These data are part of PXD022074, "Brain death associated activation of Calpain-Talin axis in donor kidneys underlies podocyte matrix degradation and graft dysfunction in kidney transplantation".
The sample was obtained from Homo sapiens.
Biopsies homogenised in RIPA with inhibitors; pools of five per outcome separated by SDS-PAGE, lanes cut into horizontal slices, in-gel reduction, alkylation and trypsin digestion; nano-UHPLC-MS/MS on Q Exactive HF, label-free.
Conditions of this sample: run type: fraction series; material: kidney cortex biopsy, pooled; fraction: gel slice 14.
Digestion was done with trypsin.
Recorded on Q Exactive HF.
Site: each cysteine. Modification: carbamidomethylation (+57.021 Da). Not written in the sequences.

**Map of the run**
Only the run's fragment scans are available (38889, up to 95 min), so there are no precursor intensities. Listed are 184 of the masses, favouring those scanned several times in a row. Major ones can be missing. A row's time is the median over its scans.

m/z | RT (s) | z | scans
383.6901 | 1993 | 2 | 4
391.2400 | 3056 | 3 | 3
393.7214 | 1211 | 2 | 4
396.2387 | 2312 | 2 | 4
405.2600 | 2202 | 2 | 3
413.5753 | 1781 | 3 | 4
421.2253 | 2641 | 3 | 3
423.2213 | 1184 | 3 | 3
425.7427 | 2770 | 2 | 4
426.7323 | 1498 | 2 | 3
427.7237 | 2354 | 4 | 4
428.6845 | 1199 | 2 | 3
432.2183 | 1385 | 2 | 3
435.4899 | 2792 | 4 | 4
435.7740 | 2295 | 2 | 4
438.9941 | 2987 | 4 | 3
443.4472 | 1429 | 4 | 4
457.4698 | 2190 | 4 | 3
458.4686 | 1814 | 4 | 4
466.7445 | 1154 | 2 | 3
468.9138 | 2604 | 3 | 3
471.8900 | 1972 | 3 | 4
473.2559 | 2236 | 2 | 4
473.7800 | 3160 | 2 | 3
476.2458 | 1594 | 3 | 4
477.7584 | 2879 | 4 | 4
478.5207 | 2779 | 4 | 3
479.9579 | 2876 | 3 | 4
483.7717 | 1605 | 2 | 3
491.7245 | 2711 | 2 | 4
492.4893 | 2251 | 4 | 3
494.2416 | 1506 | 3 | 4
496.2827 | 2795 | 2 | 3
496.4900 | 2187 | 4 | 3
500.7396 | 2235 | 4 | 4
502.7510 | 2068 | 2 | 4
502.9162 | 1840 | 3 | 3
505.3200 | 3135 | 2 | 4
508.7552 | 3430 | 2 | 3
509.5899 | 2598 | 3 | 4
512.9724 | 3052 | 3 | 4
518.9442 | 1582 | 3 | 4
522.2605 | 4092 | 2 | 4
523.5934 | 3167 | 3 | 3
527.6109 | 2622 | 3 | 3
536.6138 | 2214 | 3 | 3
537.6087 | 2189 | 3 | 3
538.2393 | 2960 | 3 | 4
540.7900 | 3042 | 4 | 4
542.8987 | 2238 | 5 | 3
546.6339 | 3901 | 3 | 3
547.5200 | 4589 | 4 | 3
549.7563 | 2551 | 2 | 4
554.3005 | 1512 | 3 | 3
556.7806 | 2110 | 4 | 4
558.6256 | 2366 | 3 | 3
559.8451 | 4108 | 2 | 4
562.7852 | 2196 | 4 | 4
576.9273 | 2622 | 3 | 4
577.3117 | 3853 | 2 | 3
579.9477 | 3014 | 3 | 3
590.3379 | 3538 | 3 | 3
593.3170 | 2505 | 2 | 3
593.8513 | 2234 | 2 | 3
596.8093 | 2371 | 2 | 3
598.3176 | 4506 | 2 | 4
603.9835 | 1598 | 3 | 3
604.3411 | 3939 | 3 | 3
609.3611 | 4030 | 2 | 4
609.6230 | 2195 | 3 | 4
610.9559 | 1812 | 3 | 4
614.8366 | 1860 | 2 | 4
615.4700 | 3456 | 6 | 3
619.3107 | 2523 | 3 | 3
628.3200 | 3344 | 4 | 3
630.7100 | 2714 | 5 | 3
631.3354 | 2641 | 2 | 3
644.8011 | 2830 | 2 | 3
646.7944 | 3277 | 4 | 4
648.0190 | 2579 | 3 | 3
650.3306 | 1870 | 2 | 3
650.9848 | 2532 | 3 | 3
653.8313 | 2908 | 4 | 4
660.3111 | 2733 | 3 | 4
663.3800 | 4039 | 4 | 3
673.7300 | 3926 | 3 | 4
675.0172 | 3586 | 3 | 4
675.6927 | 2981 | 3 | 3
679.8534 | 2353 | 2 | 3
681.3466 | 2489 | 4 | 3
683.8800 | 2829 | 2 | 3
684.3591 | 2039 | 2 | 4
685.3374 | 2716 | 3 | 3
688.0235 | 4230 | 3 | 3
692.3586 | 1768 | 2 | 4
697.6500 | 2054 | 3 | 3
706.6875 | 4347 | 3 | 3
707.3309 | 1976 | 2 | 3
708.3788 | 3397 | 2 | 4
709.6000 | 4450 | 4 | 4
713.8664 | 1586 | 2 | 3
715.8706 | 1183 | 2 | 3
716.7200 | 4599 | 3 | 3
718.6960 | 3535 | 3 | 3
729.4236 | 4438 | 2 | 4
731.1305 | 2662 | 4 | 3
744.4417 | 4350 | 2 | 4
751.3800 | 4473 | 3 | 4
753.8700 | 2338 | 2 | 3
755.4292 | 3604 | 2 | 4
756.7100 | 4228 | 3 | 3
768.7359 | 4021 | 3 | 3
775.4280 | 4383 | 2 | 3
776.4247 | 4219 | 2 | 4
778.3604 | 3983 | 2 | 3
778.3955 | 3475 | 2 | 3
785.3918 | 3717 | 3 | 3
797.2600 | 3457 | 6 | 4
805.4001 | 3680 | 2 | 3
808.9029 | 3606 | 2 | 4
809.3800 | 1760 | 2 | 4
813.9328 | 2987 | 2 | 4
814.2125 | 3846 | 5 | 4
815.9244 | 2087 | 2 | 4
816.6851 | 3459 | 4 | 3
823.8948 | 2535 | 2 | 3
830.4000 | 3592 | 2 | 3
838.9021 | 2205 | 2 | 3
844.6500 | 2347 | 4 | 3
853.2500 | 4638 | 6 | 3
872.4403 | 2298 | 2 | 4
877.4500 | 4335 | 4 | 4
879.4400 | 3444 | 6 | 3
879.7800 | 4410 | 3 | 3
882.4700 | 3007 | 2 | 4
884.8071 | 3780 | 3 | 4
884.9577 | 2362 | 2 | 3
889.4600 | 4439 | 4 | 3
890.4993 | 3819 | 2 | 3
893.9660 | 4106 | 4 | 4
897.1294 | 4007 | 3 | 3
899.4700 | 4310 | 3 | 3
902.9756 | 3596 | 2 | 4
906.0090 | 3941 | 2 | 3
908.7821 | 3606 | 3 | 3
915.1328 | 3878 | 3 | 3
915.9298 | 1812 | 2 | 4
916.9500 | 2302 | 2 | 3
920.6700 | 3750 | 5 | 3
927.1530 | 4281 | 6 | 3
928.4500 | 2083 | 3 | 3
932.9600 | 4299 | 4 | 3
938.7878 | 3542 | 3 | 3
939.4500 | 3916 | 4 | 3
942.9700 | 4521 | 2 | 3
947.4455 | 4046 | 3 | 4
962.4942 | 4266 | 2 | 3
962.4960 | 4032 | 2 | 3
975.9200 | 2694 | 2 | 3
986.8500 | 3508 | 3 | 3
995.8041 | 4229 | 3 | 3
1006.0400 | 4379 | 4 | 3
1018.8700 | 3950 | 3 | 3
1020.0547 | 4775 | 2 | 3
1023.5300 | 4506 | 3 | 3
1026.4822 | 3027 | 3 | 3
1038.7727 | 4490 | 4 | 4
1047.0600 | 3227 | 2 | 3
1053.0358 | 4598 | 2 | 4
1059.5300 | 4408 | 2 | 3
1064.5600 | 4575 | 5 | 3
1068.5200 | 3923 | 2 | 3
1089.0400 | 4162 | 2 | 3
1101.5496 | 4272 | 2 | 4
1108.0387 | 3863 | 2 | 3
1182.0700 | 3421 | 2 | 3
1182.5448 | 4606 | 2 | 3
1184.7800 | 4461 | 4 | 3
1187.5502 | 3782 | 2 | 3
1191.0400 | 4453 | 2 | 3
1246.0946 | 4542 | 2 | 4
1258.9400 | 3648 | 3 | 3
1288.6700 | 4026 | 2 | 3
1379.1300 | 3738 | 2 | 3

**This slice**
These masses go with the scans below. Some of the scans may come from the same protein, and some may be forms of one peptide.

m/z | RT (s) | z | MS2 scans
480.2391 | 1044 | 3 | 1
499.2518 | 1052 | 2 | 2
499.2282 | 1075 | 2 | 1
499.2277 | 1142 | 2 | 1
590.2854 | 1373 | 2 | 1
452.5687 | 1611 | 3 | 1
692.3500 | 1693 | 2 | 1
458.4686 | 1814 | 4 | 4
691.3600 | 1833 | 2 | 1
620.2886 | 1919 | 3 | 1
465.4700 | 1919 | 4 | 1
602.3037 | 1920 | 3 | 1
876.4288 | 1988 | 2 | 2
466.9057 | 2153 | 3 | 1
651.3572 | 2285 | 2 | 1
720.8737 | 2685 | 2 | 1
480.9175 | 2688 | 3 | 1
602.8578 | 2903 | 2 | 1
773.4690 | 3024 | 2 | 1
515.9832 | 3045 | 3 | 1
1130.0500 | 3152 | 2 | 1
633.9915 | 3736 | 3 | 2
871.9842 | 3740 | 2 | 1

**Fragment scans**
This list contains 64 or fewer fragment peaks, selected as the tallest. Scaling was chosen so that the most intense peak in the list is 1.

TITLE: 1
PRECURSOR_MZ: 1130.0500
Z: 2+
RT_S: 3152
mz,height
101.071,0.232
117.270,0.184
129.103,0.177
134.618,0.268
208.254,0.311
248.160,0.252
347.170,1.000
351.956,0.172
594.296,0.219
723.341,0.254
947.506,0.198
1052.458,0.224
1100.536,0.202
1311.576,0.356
Rank 1: FAQMLEKVCVETVESGAMTK via the M+1 peak
Estimated confidence: probable
From: Isocitrate dehydrogenase [NADP], mitochondrial (IDH2, P48735)
Interpreted peaks: 101.071 (imm Q), 129.103 (y1-H2O), 248.160 (y2), 347.170 (b3), 594.296 (y6), 723.341 (y7), 947.506 (b8), 1311.576 (y12)

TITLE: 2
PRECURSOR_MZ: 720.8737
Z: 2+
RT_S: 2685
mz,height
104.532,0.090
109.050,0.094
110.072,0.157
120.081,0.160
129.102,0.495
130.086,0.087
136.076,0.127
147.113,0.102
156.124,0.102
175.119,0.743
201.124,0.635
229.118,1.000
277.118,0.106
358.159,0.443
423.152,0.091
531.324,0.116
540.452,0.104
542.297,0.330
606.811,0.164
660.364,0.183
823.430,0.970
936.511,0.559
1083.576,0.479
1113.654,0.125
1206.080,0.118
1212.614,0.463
Rank 1: VEEFLYEKLDR
Estimated confidence: secure
From: Endophilin-B2 (SH3GLB2, Q9NR46)
Interpreted peaks: 120.081 (imm F), 136.076 (imm Y), 175.119 (y1), 201.124 (a2), 229.118 (b2), 277.118 (int EF), 358.159 (b3), 531.324 (y4), 542.297 (y8^2+), 606.811 (y9^2+), 660.364 (y5), 823.430 (y6), 936.511 (y7), 1083.576 (y8), 1212.614 (y9)

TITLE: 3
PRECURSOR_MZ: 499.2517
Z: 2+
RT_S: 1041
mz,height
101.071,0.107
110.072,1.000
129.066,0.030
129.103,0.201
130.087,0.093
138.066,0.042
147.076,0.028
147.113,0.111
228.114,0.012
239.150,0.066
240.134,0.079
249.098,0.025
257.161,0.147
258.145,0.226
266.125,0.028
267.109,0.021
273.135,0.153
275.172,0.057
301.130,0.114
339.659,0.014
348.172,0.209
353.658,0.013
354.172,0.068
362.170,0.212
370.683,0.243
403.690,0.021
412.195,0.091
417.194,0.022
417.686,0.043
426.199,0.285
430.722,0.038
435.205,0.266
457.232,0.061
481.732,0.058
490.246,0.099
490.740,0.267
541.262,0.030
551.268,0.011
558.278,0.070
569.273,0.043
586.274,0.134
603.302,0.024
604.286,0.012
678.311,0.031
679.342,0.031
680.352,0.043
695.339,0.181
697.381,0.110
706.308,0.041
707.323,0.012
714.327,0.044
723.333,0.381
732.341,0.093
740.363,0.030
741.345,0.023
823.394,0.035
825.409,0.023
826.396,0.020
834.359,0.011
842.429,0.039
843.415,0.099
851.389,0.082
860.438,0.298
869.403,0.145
Rank 1: HYREHQK
Estimated confidence: secure
From: Isocitrate dehydrogenase [NADP], mitochondrial (IDH2, P48735)
Interpreted peaks: 101.071 (imm Q), 110.072 (imm H), 129.103 (y1-H2O), 130.087 (y1-NH3), 147.113 (y1), 249.098 (int EH-H2O), 257.161 (y2-H2O), 258.145 (y2-NH3), 266.125 (int HQ), 267.109 (int EH), 273.135 (a2), 275.172 (y2), 301.130 (b2), 353.658 (b5-NH3^2+), 362.170 (b5^2+), 417.194 (b6-H2O^2+), 417.686 (b6-NH3^2+), 426.199 (b6^2+), 430.722 (y6^2+), 457.232 (b3), 490.246 (prec-H2O^2+), 490.740 (prec-NH3^2+), 551.268 (int REHQ), 558.278 (a4), 586.274 (b4), 680.352 (y5-NH3), 695.339 (a5), 697.381 (y5), 706.308 (b5-NH3), 723.333 (b5), 823.394 (a6), 834.359 (b6-NH3), 842.429 (y6-H2O), 843.415 (y6-NH3), 851.389 (b6), 860.438 (y6)

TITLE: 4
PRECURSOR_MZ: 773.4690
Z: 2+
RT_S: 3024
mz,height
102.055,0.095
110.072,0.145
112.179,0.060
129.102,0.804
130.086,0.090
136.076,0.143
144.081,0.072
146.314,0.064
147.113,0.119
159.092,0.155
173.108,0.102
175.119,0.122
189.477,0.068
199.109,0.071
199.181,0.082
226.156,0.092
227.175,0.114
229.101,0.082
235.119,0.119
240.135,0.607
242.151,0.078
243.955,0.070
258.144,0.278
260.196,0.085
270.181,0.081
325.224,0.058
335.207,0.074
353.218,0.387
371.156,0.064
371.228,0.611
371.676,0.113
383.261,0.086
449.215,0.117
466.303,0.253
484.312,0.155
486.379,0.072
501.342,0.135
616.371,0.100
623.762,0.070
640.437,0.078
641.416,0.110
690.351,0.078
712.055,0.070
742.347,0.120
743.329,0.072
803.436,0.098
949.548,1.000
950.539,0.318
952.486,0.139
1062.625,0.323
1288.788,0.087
Rank 1: EKLILPHVDIQLK
Estimated confidence: secure
From: Isocitrate dehydrogenase [NADP], mitochondrial (IDH2, P48735)
Interpreted peaks: 102.055 (a1), 110.072 (imm H), 129.102 (y1-H2O), 130.086 (y1-NH3), 147.113 (y1), 199.181 (int LI-CO), 227.175 (int LI), 235.119 (int PH), 240.135 (b2-H2O), 242.151 (int IQ), 258.144 (b2), 260.196 (y2), 353.218 (b3-H2O), 371.228 (b3), 449.215 (int PHVD), 466.303 (b4-H2O), 484.312 (b4), 501.342 (y4), 616.371 (y5), 949.548 (y8), 1062.625 (y9), 1288.788 (y11)

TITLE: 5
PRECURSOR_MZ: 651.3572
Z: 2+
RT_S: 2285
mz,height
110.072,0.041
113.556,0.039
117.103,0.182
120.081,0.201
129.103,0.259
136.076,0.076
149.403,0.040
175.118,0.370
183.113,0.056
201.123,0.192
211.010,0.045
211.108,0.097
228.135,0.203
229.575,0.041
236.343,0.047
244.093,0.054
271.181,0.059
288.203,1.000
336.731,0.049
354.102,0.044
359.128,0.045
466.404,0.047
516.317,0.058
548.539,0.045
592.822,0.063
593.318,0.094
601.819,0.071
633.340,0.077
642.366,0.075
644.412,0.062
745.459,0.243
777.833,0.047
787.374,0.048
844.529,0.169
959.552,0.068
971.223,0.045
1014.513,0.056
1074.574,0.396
Rank 1: VQDDVTKLDLR
Estimated confidence: secure
From: CCA tRNA nucleotidyltransferase 1, mitochondrial (TRNT1, Q96Q11)
Interpreted peaks: 175.118 (y1), 183.113 (int VT-H2O), 201.123 (int VT), 211.108 (b2-NH3), 228.135 (b2), 244.093 (int QD), 271.181 (y2-NH3), 288.203 (y2), 516.317 (y4), 592.822 (y10-H2O^2+), 593.318 (y10-NH3^2+), 601.819 (y10^2+), 644.412 (y5), 745.459 (y6), 844.529 (y7), 959.552 (y8), 1014.513 (b9), 1074.574 (y9)

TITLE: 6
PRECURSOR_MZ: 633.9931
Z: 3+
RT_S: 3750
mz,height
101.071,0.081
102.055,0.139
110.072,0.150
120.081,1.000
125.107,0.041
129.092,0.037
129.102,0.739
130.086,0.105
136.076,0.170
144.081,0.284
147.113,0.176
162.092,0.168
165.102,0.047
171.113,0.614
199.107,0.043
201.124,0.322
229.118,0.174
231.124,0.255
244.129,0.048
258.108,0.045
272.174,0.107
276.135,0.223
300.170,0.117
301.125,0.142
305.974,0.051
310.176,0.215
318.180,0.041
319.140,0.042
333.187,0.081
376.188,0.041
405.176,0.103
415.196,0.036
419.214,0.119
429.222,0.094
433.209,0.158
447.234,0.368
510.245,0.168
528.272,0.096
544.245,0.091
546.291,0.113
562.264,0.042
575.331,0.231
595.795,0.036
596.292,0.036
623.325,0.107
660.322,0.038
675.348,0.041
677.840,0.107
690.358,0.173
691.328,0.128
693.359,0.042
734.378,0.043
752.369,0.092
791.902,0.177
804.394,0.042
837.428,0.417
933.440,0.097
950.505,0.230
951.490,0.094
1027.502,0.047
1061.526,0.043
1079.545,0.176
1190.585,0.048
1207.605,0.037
Rank 1: [+42.0106]-FKDIFQEIFDKHYK
Estimated confidence: favoured
Also possible: FK[+42.0106]DIFQEIFDKHYK, outside chance
The site of the modification is ambiguous.
From: Isocitrate dehydrogenase [NADP], mitochondrial (IDH2, P48735)
Interpreted peaks (best match): 101.071 (imm Q), 102.055 (imm E), 110.072 (imm H), 120.081 (imm F), 129.102 (y1-H2O), 130.086 (y1-NH3), 136.076 (imm Y), 147.113 (y1), 162.092 (a1), 201.124 (int DI-CO), 229.118 (int DI), 244.129 (int KD), 258.108 (int QE), 276.135 (int FQ), 300.170 (b2-H2O), 310.176 (y2), 318.180 (b2), 376.188 (int DIF), 405.176 (int FQE), 415.196 (b3-H2O), 419.214 (y6^2+), 429.222 (y3-H2O), 433.209 (b3), 447.234 (y3), 528.272 (b4-H2O), 546.291 (b4), 575.331 (y4), 595.795 (y9-NH3^2+), 596.292 (y9-NH3^2+ M+1), 675.348 (b5-H2O), 677.840 (y10^2+), 690.358 (y5), 693.359 (b5), 734.378 (y11^2+), 791.902 (y12^2+), 804.394 (b6-NH3), 837.428 (y6), 933.440 (b7-NH3), 950.505 (y7), 1061.526 (y8-H2O), 1079.545 (y8), 1190.585 (y9-NH3), 1207.605 (y9)

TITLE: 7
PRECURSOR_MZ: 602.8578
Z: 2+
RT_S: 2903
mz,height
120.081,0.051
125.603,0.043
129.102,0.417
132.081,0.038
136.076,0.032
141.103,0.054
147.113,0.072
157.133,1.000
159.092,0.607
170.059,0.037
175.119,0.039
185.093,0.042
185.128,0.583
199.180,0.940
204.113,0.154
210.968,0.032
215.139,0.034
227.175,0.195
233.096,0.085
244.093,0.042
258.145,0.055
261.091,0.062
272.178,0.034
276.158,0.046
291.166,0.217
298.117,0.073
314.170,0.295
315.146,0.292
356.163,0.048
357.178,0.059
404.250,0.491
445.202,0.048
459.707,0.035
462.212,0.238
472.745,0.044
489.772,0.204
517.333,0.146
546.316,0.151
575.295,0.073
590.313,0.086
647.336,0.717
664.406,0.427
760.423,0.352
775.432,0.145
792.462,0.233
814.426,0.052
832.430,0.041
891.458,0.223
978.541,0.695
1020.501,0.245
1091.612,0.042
Rank 1: IIWQFIKEK
Estimated confidence: secure
From: Isocitrate dehydrogenase [NADP], mitochondrial (IDH2, P48735)
Interpreted peaks: 120.081 (imm F), 129.102 (y1-H2O), 147.113 (y1), 159.092 (imm W), 199.180 (a2), 227.175 (b2), 258.145 (y2-H2O), 276.158 (y2), 315.146 (int WQ), 404.250 (y3), 462.212 (int WQF), 489.772 (y7^2+), 517.333 (y4), 546.316 (y8^2+), 575.295 (int IWQF), 664.406 (y5), 775.432 (y6-NH3), 792.462 (y6), 978.541 (y7), 1091.612 (y8)
Probable co-eluting peptide: AIEMLGGELGSK/2 at m/z 602.82, with 185.128 (b2), 291.166 (y3), 314.170 (b3), 590.313 (y6), 647.336 (y7), 760.423 (y8), 891.458 (y9), 1020.501 (y10)

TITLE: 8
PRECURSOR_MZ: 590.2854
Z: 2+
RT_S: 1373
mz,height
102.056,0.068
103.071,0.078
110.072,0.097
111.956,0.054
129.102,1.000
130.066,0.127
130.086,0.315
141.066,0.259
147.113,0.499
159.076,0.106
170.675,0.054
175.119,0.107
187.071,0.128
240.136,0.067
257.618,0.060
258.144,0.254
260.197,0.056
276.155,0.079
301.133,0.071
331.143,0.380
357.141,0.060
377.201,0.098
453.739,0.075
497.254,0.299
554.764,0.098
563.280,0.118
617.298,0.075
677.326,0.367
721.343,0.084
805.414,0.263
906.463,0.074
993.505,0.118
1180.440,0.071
Rank 1: ADSTKNWTEK
Estimated confidence: secure
From: Endophilin-B2 (SH3GLB2, Q9NR46)
Interpreted peaks: 102.056 (imm E), 129.102 (y1-H2O), 130.086 (y1-NH3), 147.113 (y1), 159.076 (a2), 187.071 (b2), 258.144 (y2-H2O), 276.155 (y2), 357.141 (b4-H2O), 377.201 (y3), 453.739 (y7^2+), 497.254 (y8^2+), 554.764 (y9^2+), 563.280 (y4), 617.298 (b6), 677.326 (y5), 805.414 (y6), 906.463 (y7), 993.505 (y8)

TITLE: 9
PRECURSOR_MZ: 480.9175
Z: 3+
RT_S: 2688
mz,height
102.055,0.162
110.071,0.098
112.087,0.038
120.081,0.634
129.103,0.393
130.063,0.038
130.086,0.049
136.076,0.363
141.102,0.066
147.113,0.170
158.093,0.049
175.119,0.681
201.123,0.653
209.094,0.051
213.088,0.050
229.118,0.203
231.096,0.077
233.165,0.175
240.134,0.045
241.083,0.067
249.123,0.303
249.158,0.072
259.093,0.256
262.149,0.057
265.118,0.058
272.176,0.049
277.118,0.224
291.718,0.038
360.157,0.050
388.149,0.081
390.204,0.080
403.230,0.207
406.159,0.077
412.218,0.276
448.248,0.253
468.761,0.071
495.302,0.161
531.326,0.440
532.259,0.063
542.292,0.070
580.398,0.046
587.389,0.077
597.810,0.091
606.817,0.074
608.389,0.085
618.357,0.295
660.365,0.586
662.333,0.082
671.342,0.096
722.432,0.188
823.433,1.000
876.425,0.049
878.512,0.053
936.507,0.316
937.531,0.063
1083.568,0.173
Same neutral mass as scan 2, at another charge and at about the same time. Shared peaks include that scan's y1, y4, y5, y6, y7, y8, y8^2+ and y9^2+.
Rank 1: VEEFLYEKLDR
Estimated confidence: secure
From: Endophilin-B2 (SH3GLB2, Q9NR46)
Interpreted peaks: 102.055 (imm E), 112.087 (imm R-NH3), 120.081 (imm F), 136.076 (imm Y), 158.093 (y1-NH3), 175.119 (y1), 201.123 (a2), 229.118 (b2), 231.096 (int EE-CO), 241.083 (int EE-H2O), 249.123 (int EF-CO), 259.093 (int EE), 277.118 (int EF), 388.149 (int EEF-H2O), 390.204 (int EFL), 403.230 (y3), 406.159 (int EEF), 412.218 (y6^2+), 468.761 (y7^2+), 531.326 (y4), 542.292 (y8^2+), 597.810 (y9-H2O^2+), 606.817 (y9^2+), 660.365 (y5), 662.333 (y10-H2O^2+), 671.342 (y10^2+), 823.433 (y6), 936.507 (y7), 1083.568 (y8)

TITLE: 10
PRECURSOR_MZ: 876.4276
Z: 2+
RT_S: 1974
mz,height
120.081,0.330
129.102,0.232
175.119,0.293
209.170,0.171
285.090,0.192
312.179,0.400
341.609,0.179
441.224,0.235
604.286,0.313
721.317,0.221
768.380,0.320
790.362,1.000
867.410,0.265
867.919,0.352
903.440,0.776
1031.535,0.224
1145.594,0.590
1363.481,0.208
Rank 1: TDFDKNKIWYEHR
Estimated confidence: secure
From: Isocitrate dehydrogenase [NADP], mitochondrial (IDH2, P48735)
Interpreted peaks: 120.081 (imm F), 175.119 (y1), 312.179 (y2), 441.224 (y3), 604.286 (y4), 721.317 (b6), 768.380 (y11^2+), 790.362 (y5), 867.410 (prec-H2O^2+), 867.919 (prec-NH3^2+), 903.440 (y6), 1031.535 (y7), 1145.594 (y8)

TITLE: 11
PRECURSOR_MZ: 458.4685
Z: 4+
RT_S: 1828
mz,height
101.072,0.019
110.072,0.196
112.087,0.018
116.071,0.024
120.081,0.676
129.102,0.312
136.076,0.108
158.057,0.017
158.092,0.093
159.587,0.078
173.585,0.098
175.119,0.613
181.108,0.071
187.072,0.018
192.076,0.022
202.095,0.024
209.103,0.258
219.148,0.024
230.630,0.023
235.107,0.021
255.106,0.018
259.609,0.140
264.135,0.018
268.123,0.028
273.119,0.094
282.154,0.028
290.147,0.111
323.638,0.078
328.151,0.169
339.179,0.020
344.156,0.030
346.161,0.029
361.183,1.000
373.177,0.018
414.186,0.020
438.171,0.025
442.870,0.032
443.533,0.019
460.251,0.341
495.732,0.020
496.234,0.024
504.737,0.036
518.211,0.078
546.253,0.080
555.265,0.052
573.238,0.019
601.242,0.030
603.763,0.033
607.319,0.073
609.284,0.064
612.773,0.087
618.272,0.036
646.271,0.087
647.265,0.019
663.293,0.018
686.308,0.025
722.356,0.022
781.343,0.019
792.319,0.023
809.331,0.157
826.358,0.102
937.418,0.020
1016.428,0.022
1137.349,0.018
Rank 1: HAHGDQYKATDFVADR
Estimated confidence: secure
From: Isocitrate dehydrogenase [NADP], mitochondrial (IDH2, P48735)
Interpreted peaks: 101.072 (imm Q), 110.072 (imm H), 112.087 (imm R-NH3), 120.081 (imm F), 136.076 (imm Y), 158.092 (y1-NH3), 173.585 (b3^2+), 175.119 (y1), 181.108 (a2), 187.072 (int AD), 202.095 (b4^2+), 209.103 (b2), 230.630 (y4^2+), 259.609 (b5^2+), 273.119 (y2-NH3), 290.147 (y2), 323.638 (b6^2+), 328.151 (b3-H2O), 344.156 (y3-NH3), 346.161 (b3), 361.183 (y3), 438.171 (int HGDQ), 460.251 (y4), 495.732 (b9-H2O^2+), 496.234 (b9-H2O^2+ M+1), 504.737 (b9^2+), 518.211 (b5), 546.253 (b10-H2O^2+), 555.265 (b10^2+), 603.763 (b11-H2O^2+), 607.319 (y5), 612.773 (b11^2+), 618.272 (a6), 646.271 (b6), 686.308 (b12^2+), 809.331 (b7)

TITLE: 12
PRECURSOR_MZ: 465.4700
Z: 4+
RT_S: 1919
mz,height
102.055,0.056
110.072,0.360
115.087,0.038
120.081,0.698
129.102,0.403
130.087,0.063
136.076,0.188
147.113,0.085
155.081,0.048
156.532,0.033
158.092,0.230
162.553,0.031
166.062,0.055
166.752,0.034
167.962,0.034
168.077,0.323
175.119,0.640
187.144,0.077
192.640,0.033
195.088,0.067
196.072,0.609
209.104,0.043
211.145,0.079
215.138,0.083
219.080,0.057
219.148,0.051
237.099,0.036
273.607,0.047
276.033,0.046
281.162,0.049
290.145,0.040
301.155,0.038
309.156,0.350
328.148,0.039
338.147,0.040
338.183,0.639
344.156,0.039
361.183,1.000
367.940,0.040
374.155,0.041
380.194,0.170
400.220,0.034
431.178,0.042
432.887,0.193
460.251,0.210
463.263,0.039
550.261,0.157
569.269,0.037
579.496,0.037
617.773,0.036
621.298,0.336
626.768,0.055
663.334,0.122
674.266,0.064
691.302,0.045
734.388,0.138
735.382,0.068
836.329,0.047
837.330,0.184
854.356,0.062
Against scan 11, this peptide measures about 28.01 Da heavier. The peaks in common include that scan's y1, y2, y3 and y4. Shifted by that mass, divided by the ion's charge: scan 11's b5^2+ to 273.607, b6 to 674.266, b7 to 837.330, b11^2+ to 626.768.
Rank 1: [+27.9949]-HAHGDQYKATDFVADR
Estimated confidence: probable
From: Isocitrate dehydrogenase [NADP], mitochondrial (IDH2, P48735)
Interpreted peaks: 110.072 (imm H), 120.081 (imm F), 136.076 (imm Y), 158.092 (y1-NH3), 166.062 (b1), 175.119 (y1), 195.088 (int HG), 209.104 (a2), 237.099 (b2), 273.607 (b5^2+), 290.145 (y2), 344.156 (y3-NH3), 361.183 (y3), 374.155 (b3), 431.178 (b4), 460.251 (y4), 617.773 (b11-H2O^2+), 626.768 (b11^2+), 674.266 (b6), 691.302 (b12-H2O^2+), 837.330 (b7)

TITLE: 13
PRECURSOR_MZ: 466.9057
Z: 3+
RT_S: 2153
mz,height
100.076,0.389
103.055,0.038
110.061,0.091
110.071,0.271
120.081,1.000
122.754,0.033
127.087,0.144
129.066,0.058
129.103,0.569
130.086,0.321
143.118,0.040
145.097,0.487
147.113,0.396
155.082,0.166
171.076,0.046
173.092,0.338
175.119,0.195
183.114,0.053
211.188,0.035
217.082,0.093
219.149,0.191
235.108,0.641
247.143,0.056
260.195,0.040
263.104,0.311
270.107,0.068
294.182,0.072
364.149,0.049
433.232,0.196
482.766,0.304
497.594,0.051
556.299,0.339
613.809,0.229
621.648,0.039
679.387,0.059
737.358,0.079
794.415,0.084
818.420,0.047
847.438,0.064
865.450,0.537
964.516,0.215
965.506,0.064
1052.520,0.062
Rank 1: ATDFVADRAGTFK
Estimated confidence: secure
From: Isocitrate dehydrogenase [NADP], mitochondrial (IDH2, P48735)
Interpreted peaks: 120.081 (imm F), 129.066 (int AG), 129.103 (y1-H2O), 130.086 (y1-NH3), 145.097 (a2), 147.113 (y1), 155.082 (b2-H2O), 173.092 (b2), 217.082 (int TD), 219.149 (int FV-CO), 235.108 (int DF-CO), 247.143 (int FV), 263.104 (int DF), 270.107 (b3-H2O), 294.182 (y2), 364.149 (int TDF), 433.232 (y8^2+), 482.766 (y9^2+), 556.299 (y10^2+), 613.809 (y11^2+), 679.387 (y6), 794.415 (y7), 847.438 (y8-H2O), 865.450 (y8), 964.516 (y9)

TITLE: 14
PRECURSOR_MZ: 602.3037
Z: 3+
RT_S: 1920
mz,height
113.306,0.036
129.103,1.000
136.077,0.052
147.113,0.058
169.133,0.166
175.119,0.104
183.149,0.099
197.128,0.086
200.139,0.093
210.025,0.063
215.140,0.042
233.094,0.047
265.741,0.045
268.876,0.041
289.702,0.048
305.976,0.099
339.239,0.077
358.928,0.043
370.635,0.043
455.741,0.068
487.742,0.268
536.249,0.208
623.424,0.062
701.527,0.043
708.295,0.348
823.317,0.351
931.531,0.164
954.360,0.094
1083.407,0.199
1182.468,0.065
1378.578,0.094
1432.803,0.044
Rank 1: KVAKPVVEMDGDEMTR
Estimated confidence: secure
From: Isocitrate dehydrogenase [NADP], mitochondrial (IDH2, P48735)
Interpreted peaks: 175.119 (y1), 536.249 (y4), 623.424 (b6), 708.295 (y6), 823.317 (y7), 954.360 (y8), 1083.407 (y9), 1182.468 (y10), 1378.578 (y12)

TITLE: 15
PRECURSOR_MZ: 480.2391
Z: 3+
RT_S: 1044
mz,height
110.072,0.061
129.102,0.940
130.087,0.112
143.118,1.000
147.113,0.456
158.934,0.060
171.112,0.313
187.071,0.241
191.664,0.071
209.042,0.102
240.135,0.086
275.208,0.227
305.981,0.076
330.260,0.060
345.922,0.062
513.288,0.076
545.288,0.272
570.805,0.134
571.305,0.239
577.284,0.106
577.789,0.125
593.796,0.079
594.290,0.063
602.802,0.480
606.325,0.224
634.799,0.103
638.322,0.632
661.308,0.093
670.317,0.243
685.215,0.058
Rank 1: VADAM[+15.9949]KQM[+15.9949]QEKK
Estimated confidence: probable
From: Synaptic vesicle membrane protein VAT-1 homolog (VAT1, Q99536)
Interpreted peaks: 129.102 (y1-H2O), 130.087 (y1-NH3), 143.118 (a2), 147.113 (y1), 171.112 (b2), 275.208 (y2), 545.288 (y9-CH4SO^2+), 577.284 (y9^2+), 577.789 (y9^2+ M+1), 602.802 (y10-CH4SO^2+), 634.799 (y10^2+), 638.322 (y11-CH4SO^2+), 661.308 (y11-H2O^2+), 670.317 (y11^2+)

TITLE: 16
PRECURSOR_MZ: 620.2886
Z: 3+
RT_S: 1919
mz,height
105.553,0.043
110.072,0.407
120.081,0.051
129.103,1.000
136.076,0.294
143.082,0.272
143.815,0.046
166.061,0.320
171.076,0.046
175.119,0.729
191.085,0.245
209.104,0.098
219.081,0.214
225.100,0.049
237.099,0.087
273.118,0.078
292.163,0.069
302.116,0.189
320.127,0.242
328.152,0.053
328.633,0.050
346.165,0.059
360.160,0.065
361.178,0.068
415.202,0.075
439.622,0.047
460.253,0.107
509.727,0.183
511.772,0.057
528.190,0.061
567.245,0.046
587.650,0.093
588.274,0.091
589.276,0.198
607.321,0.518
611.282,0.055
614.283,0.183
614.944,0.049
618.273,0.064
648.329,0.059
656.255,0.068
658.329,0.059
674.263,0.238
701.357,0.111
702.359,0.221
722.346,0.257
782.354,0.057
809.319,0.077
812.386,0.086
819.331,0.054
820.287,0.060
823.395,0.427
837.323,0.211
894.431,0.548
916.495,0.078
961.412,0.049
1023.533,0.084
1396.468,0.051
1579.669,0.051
The same neutral mass as scan 12, at another charge and at about the same time. Shared peaks include that scan's b1, b2, b6, b7, y1, y3 and y4.
Rank 1: [+27.9949]-HAHGDQYKATDFVADR
Estimated confidence: favoured
From: Isocitrate dehydrogenase [NADP], mitochondrial (IDH2, P48735), if the peptide is right
Interpreted peaks: 110.072 (imm H), 120.081 (imm F), 136.076 (imm Y), 166.061 (b1), 175.119 (y1), 209.104 (a2), 237.099 (b2), 273.118 (y2-NH3), 292.163 (int YK), 328.633 (b6-H2O^2+), 346.165 (a3), 361.178 (y3), 460.253 (y4), 509.727 (b9-H2O^2+), 511.772 (y9^2+), 528.190 (b5-H2O), 607.321 (y5), 614.283 (prec-H2O^3+), 648.329 (y11-H2O^2+), 656.255 (b6-H2O), 674.263 (b6), 722.346 (y6), 823.395 (y7), 837.323 (b7), 894.431 (y8)

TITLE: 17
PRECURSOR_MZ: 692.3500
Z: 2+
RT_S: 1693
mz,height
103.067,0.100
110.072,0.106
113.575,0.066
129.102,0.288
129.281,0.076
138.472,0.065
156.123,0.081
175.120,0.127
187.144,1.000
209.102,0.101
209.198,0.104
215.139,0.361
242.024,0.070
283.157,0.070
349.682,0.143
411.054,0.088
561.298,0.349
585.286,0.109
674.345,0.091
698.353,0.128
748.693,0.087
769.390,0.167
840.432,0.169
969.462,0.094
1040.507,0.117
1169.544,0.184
Rank 1: TIEAEAAHGT[+27.9949]VTR
Estimated confidence: uncertain
Also possible: TIEAEAAHGTVT[+27.9949]R, uncertain
The site of the modification is ambiguous.
From: Isocitrate dehydrogenase [NADP], mitochondrial (IDH2, P48735)
Interpreted peaks (best match): 110.072 (imm H), 175.120 (y1), 187.144 (a2), 209.102 (int AH), 215.139 (b2), 349.682 (y6^2+), 561.298 (y5), 585.286 (y11^2+), 698.353 (y6), 769.390 (y7), 840.432 (y8), 969.462 (y9), 1040.507 (y10), 1169.544 (y11)

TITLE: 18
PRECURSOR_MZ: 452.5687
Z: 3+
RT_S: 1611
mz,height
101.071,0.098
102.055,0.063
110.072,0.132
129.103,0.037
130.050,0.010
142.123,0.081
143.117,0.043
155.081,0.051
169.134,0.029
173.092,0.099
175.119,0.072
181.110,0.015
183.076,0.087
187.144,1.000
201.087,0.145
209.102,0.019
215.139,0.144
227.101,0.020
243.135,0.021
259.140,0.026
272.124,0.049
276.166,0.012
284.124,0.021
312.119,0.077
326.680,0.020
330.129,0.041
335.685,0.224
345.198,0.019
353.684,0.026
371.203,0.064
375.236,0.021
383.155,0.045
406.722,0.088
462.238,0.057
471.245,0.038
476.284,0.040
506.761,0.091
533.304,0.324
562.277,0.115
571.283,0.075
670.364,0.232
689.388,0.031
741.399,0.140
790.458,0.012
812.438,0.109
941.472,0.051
Rank 1: TIEAEAAHGTVTR
Estimated confidence: secure
From: Isocitrate dehydrogenase [NADP], mitochondrial (IDH2, P48735)
Interpreted peaks: 102.055 (imm E), 110.072 (imm H), 173.092 (int EA-CO), 175.119 (y1), 181.110 (int AH-CO), 183.076 (int EA-H2O), 187.144 (a2), 201.087 (int EA), 209.102 (int AH), 215.139 (b2), 243.135 (int IE), 259.140 (y2-NH3), 272.124 (int AEA), 276.166 (y2), 312.119 (int EAE-H2O), 326.680 (y6-H2O^2+), 330.129 (int EAE), 335.685 (y6^2+), 371.203 (y7^2+), 375.236 (y3), 406.722 (y8^2+), 462.238 (y9-H2O^2+), 471.245 (y9^2+), 476.284 (y4), 506.761 (y10^2+), 533.304 (y5), 562.277 (y11-H2O^2+), 571.283 (y11^2+), 670.364 (y6), 741.399 (y7), 812.438 (y8), 941.472 (y9)

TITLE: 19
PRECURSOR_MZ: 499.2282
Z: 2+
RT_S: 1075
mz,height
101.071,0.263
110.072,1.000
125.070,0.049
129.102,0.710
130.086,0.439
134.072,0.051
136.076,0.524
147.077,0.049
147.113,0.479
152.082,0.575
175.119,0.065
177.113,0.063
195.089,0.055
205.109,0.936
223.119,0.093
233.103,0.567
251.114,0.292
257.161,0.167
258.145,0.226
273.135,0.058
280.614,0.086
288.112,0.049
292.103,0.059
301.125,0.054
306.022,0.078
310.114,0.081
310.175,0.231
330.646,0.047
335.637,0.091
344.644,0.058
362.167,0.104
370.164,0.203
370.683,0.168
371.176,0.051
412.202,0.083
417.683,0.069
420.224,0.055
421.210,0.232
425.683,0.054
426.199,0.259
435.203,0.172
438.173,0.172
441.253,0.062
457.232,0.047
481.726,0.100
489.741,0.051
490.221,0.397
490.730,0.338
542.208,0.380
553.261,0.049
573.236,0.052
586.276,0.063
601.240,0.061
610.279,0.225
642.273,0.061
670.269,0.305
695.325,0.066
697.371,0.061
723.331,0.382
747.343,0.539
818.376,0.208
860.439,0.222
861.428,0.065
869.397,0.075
Rank 1: [+42.0106]-HAHGDQYK
Estimated confidence: probable
From: Isocitrate dehydrogenase [NADP], mitochondrial (IDH2, P48735)
Interpreted peaks: 101.071 (imm Q), 110.072 (imm H), 129.102 (y1-H2O), 130.086 (y1-NH3), 136.076 (imm Y), 147.113 (y1), 152.082 (a1), 195.089 (int HG), 223.119 (a2), 233.103 (b2-H2O), 251.114 (b2), 280.614 (b5^2+), 310.114 (int HGD), 310.175 (y2), 335.637 (b6-H2O^2+), 344.644 (b6^2+), 370.164 (b3-H2O), 420.224 (y3-H2O), 421.210 (y3-NH3), 438.173 (int HGDQ), 490.221 (prec-H2O^2+), 542.208 (b5-H2O), 553.261 (y4), 610.279 (y5), 670.269 (b6-H2O), 747.343 (y6), 818.376 (y7)

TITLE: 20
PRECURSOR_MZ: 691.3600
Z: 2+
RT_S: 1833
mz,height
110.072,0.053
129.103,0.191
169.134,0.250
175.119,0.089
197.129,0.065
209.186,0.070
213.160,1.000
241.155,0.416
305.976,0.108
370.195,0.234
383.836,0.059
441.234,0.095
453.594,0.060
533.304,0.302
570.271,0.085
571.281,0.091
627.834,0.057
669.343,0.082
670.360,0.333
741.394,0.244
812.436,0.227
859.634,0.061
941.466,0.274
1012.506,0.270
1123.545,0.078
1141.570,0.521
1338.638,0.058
Against scan 18, this peptide measures about 26.02 Da heavier. The peaks in common include that scan's y1, y5, y6, y7, y8, y9 and y11^2+. Moved by the same mass: that scan's b2 to 241.155.
Rank 1: [+26.0157]-TIEAEAAHGTVTR
Estimated confidence: uncertain
From: Isocitrate dehydrogenase [NADP], mitochondrial (IDH2, P48735), if the peptide is right
Interpreted peaks: 110.072 (imm H), 175.119 (y1), 213.160 (a2), 241.155 (b2), 370.195 (b3), 441.234 (b4), 533.304 (y5), 570.271 (b5), 571.281 (y11^2+), 627.834 (y12^2+), 670.360 (y6), 741.394 (y7), 812.436 (y8), 941.466 (y9), 1012.506 (y10), 1123.545 (y11-H2O), 1141.570 (y11)

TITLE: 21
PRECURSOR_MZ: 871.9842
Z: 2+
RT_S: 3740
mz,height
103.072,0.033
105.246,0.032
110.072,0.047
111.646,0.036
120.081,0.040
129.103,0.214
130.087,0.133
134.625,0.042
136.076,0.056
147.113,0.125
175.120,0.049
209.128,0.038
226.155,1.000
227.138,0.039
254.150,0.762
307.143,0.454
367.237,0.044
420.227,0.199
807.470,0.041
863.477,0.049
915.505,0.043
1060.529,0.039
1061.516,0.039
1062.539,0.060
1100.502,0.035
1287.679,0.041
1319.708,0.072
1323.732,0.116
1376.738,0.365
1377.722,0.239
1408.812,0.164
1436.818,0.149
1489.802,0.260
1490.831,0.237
Rank 1: [+26.0157]-NILGGTVFREPIICK
Estimated confidence: probable
From: Isocitrate dehydrogenase [NADP], mitochondrial (IDH2, P48735)
Interpreted peaks: 120.081 (imm F), 129.103 (y1-H2O), 130.087 (y1-NH3), 147.113 (y1), 226.155 (a2), 254.150 (b2), 307.143 (y2), 367.237 (b3), 420.227 (y3), 863.477 (prec-NH3^2+), 915.505 (y7), 1319.708 (y11), 1323.732 (b12), 1376.738 (y12), 1436.818 (b13), 1489.802 (y13)

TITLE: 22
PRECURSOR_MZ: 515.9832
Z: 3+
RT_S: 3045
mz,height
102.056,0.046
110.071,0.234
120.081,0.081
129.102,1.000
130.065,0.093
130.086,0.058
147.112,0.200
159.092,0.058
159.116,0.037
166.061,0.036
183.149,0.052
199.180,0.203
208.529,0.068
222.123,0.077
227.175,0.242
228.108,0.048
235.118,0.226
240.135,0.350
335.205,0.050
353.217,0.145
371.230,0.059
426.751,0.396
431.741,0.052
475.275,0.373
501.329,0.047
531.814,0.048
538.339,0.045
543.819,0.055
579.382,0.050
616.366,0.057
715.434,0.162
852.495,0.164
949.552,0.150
The same neutral mass as scan 4, at another charge and at about the same time. The peaks in common include scan 4's b3, y1, y5 and y8.
Rank 1: EKLILPHVDIQLK
Estimated confidence: secure
From: Isocitrate dehydrogenase [NADP], mitochondrial (IDH2, P48735)
Interpreted peaks: 102.056 (a1), 110.071 (imm H), 129.102 (y1-H2O), 130.086 (y1-NH3), 147.112 (y1), 199.180 (int LI-CO), 227.175 (int LI), 235.118 (int PH), 240.135 (b2-H2O), 353.217 (b3-H2O), 371.230 (b3), 426.751 (y7^2+), 475.275 (y8^2+), 531.814 (y9^2+), 579.382 (b5-H2O), 616.366 (y5), 715.434 (y6), 852.495 (y7), 949.552 (y8)

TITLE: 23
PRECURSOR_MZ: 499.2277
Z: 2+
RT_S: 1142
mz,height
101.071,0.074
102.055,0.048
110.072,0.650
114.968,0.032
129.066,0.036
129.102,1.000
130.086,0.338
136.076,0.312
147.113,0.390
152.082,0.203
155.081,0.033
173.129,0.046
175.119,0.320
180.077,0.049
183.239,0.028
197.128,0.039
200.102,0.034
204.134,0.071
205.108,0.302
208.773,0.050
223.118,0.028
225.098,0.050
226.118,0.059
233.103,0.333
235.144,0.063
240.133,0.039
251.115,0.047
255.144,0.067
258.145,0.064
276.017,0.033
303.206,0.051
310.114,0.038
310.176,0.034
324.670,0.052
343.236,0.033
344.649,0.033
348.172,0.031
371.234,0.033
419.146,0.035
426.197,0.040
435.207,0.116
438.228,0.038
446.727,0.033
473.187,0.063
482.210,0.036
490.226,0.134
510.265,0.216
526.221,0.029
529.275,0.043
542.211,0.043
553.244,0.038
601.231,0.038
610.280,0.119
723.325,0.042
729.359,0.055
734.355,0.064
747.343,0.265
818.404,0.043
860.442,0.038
Same precursor as scan 19. Recurring here: scan 19's b2, b6^2+, y1, y2, y5 and y6.
Rank 1: [+42.0106]-HAHGDQYK
Estimated confidence: probable
From: Isocitrate dehydrogenase [NADP], mitochondrial (IDH2, P48735)
Interpreted peaks: 101.071 (imm Q), 110.072 (imm H), 129.102 (y1-H2O), 130.086 (y1-NH3), 136.076 (imm Y), 147.113 (y1), 152.082 (a1), 180.077 (b1), 223.118 (a2), 233.103 (b2-H2O), 251.115 (b2), 310.114 (int HGD), 310.176 (y2), 344.649 (b6^2+), 438.228 (y3), 490.226 (prec-H2O^2+), 542.211 (b5-H2O), 610.280 (y5), 747.343 (y6)

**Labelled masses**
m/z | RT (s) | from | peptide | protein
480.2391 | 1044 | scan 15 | VADAM[+15.9949]KQM[+15.9949]QEKK | VAT1
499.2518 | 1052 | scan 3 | HYREHQK | IDH2
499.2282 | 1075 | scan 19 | [+42.0106]-HAHGDQYK | IDH2
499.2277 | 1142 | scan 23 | [+42.0106]-HAHGDQYK | IDH2
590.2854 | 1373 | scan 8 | ADSTKNWTEK | SH3GLB2
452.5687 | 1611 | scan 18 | TIEAEAAHGTVTR | IDH2
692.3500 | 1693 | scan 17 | TIEAEAAHGT[+27.9949]VTR (site uncertain) | IDH2
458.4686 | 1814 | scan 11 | HAHGDQYKATDFVADR | IDH2
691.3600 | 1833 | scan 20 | [+26.0157]-TIEAEAAHGTVTR (uncertain) | IDH2, if the peptide is right
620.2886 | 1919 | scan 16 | [+27.9949]-HAHGDQYKATDFVADR (uncertain) | IDH2, if the peptide is right
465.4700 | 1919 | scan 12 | [+27.9949]-HAHGDQYKATDFVADR | IDH2
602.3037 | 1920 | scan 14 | KVAKPVVEMDGDEMTR | IDH2
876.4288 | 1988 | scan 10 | TDFDKNKIWYEHR | IDH2
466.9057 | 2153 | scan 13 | ATDFVADRAGTFK | IDH2
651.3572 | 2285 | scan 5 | VQDDVTKLDLR | TRNT1
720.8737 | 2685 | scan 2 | VEEFLYEKLDR | SH3GLB2
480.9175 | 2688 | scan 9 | VEEFLYEKLDR | SH3GLB2
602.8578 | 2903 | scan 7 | IIWQFIKEK | IDH2
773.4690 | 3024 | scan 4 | EKLILPHVDIQLK | IDH2
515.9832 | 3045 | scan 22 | EKLILPHVDIQLK | IDH2
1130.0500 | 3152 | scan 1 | FAQMLEKVCVETVESGAMTK via the M+1 peak | IDH2
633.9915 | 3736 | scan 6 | [+42.0106]-FKDIFQEIFDKHYK (site uncertain) | IDH2
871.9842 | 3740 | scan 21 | [+26.0157]-NILGGTVFREPIICK | IDH2

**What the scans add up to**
- Scans 1, 3, 4, 6, 7, 10, 11, 12, 13, 14, 17, 18, 19, 21, 22 and 23: 12 peptides of Isocitrate dehydrogenase [NADP], mitochondrial (IDH2, P48735). These scans cover residues 45-80, 141-155, 173-193, 262-288, 341-360 and 394-413 of its 452 residues. Scans 16 and 20 may belong here too.
- Scans 2, 8 and 9: 2 peptides of Endophilin-B2 (SH3GLB2, Q9NR46). These scans cover residues 46-55 and 72-82 of its 395 residues.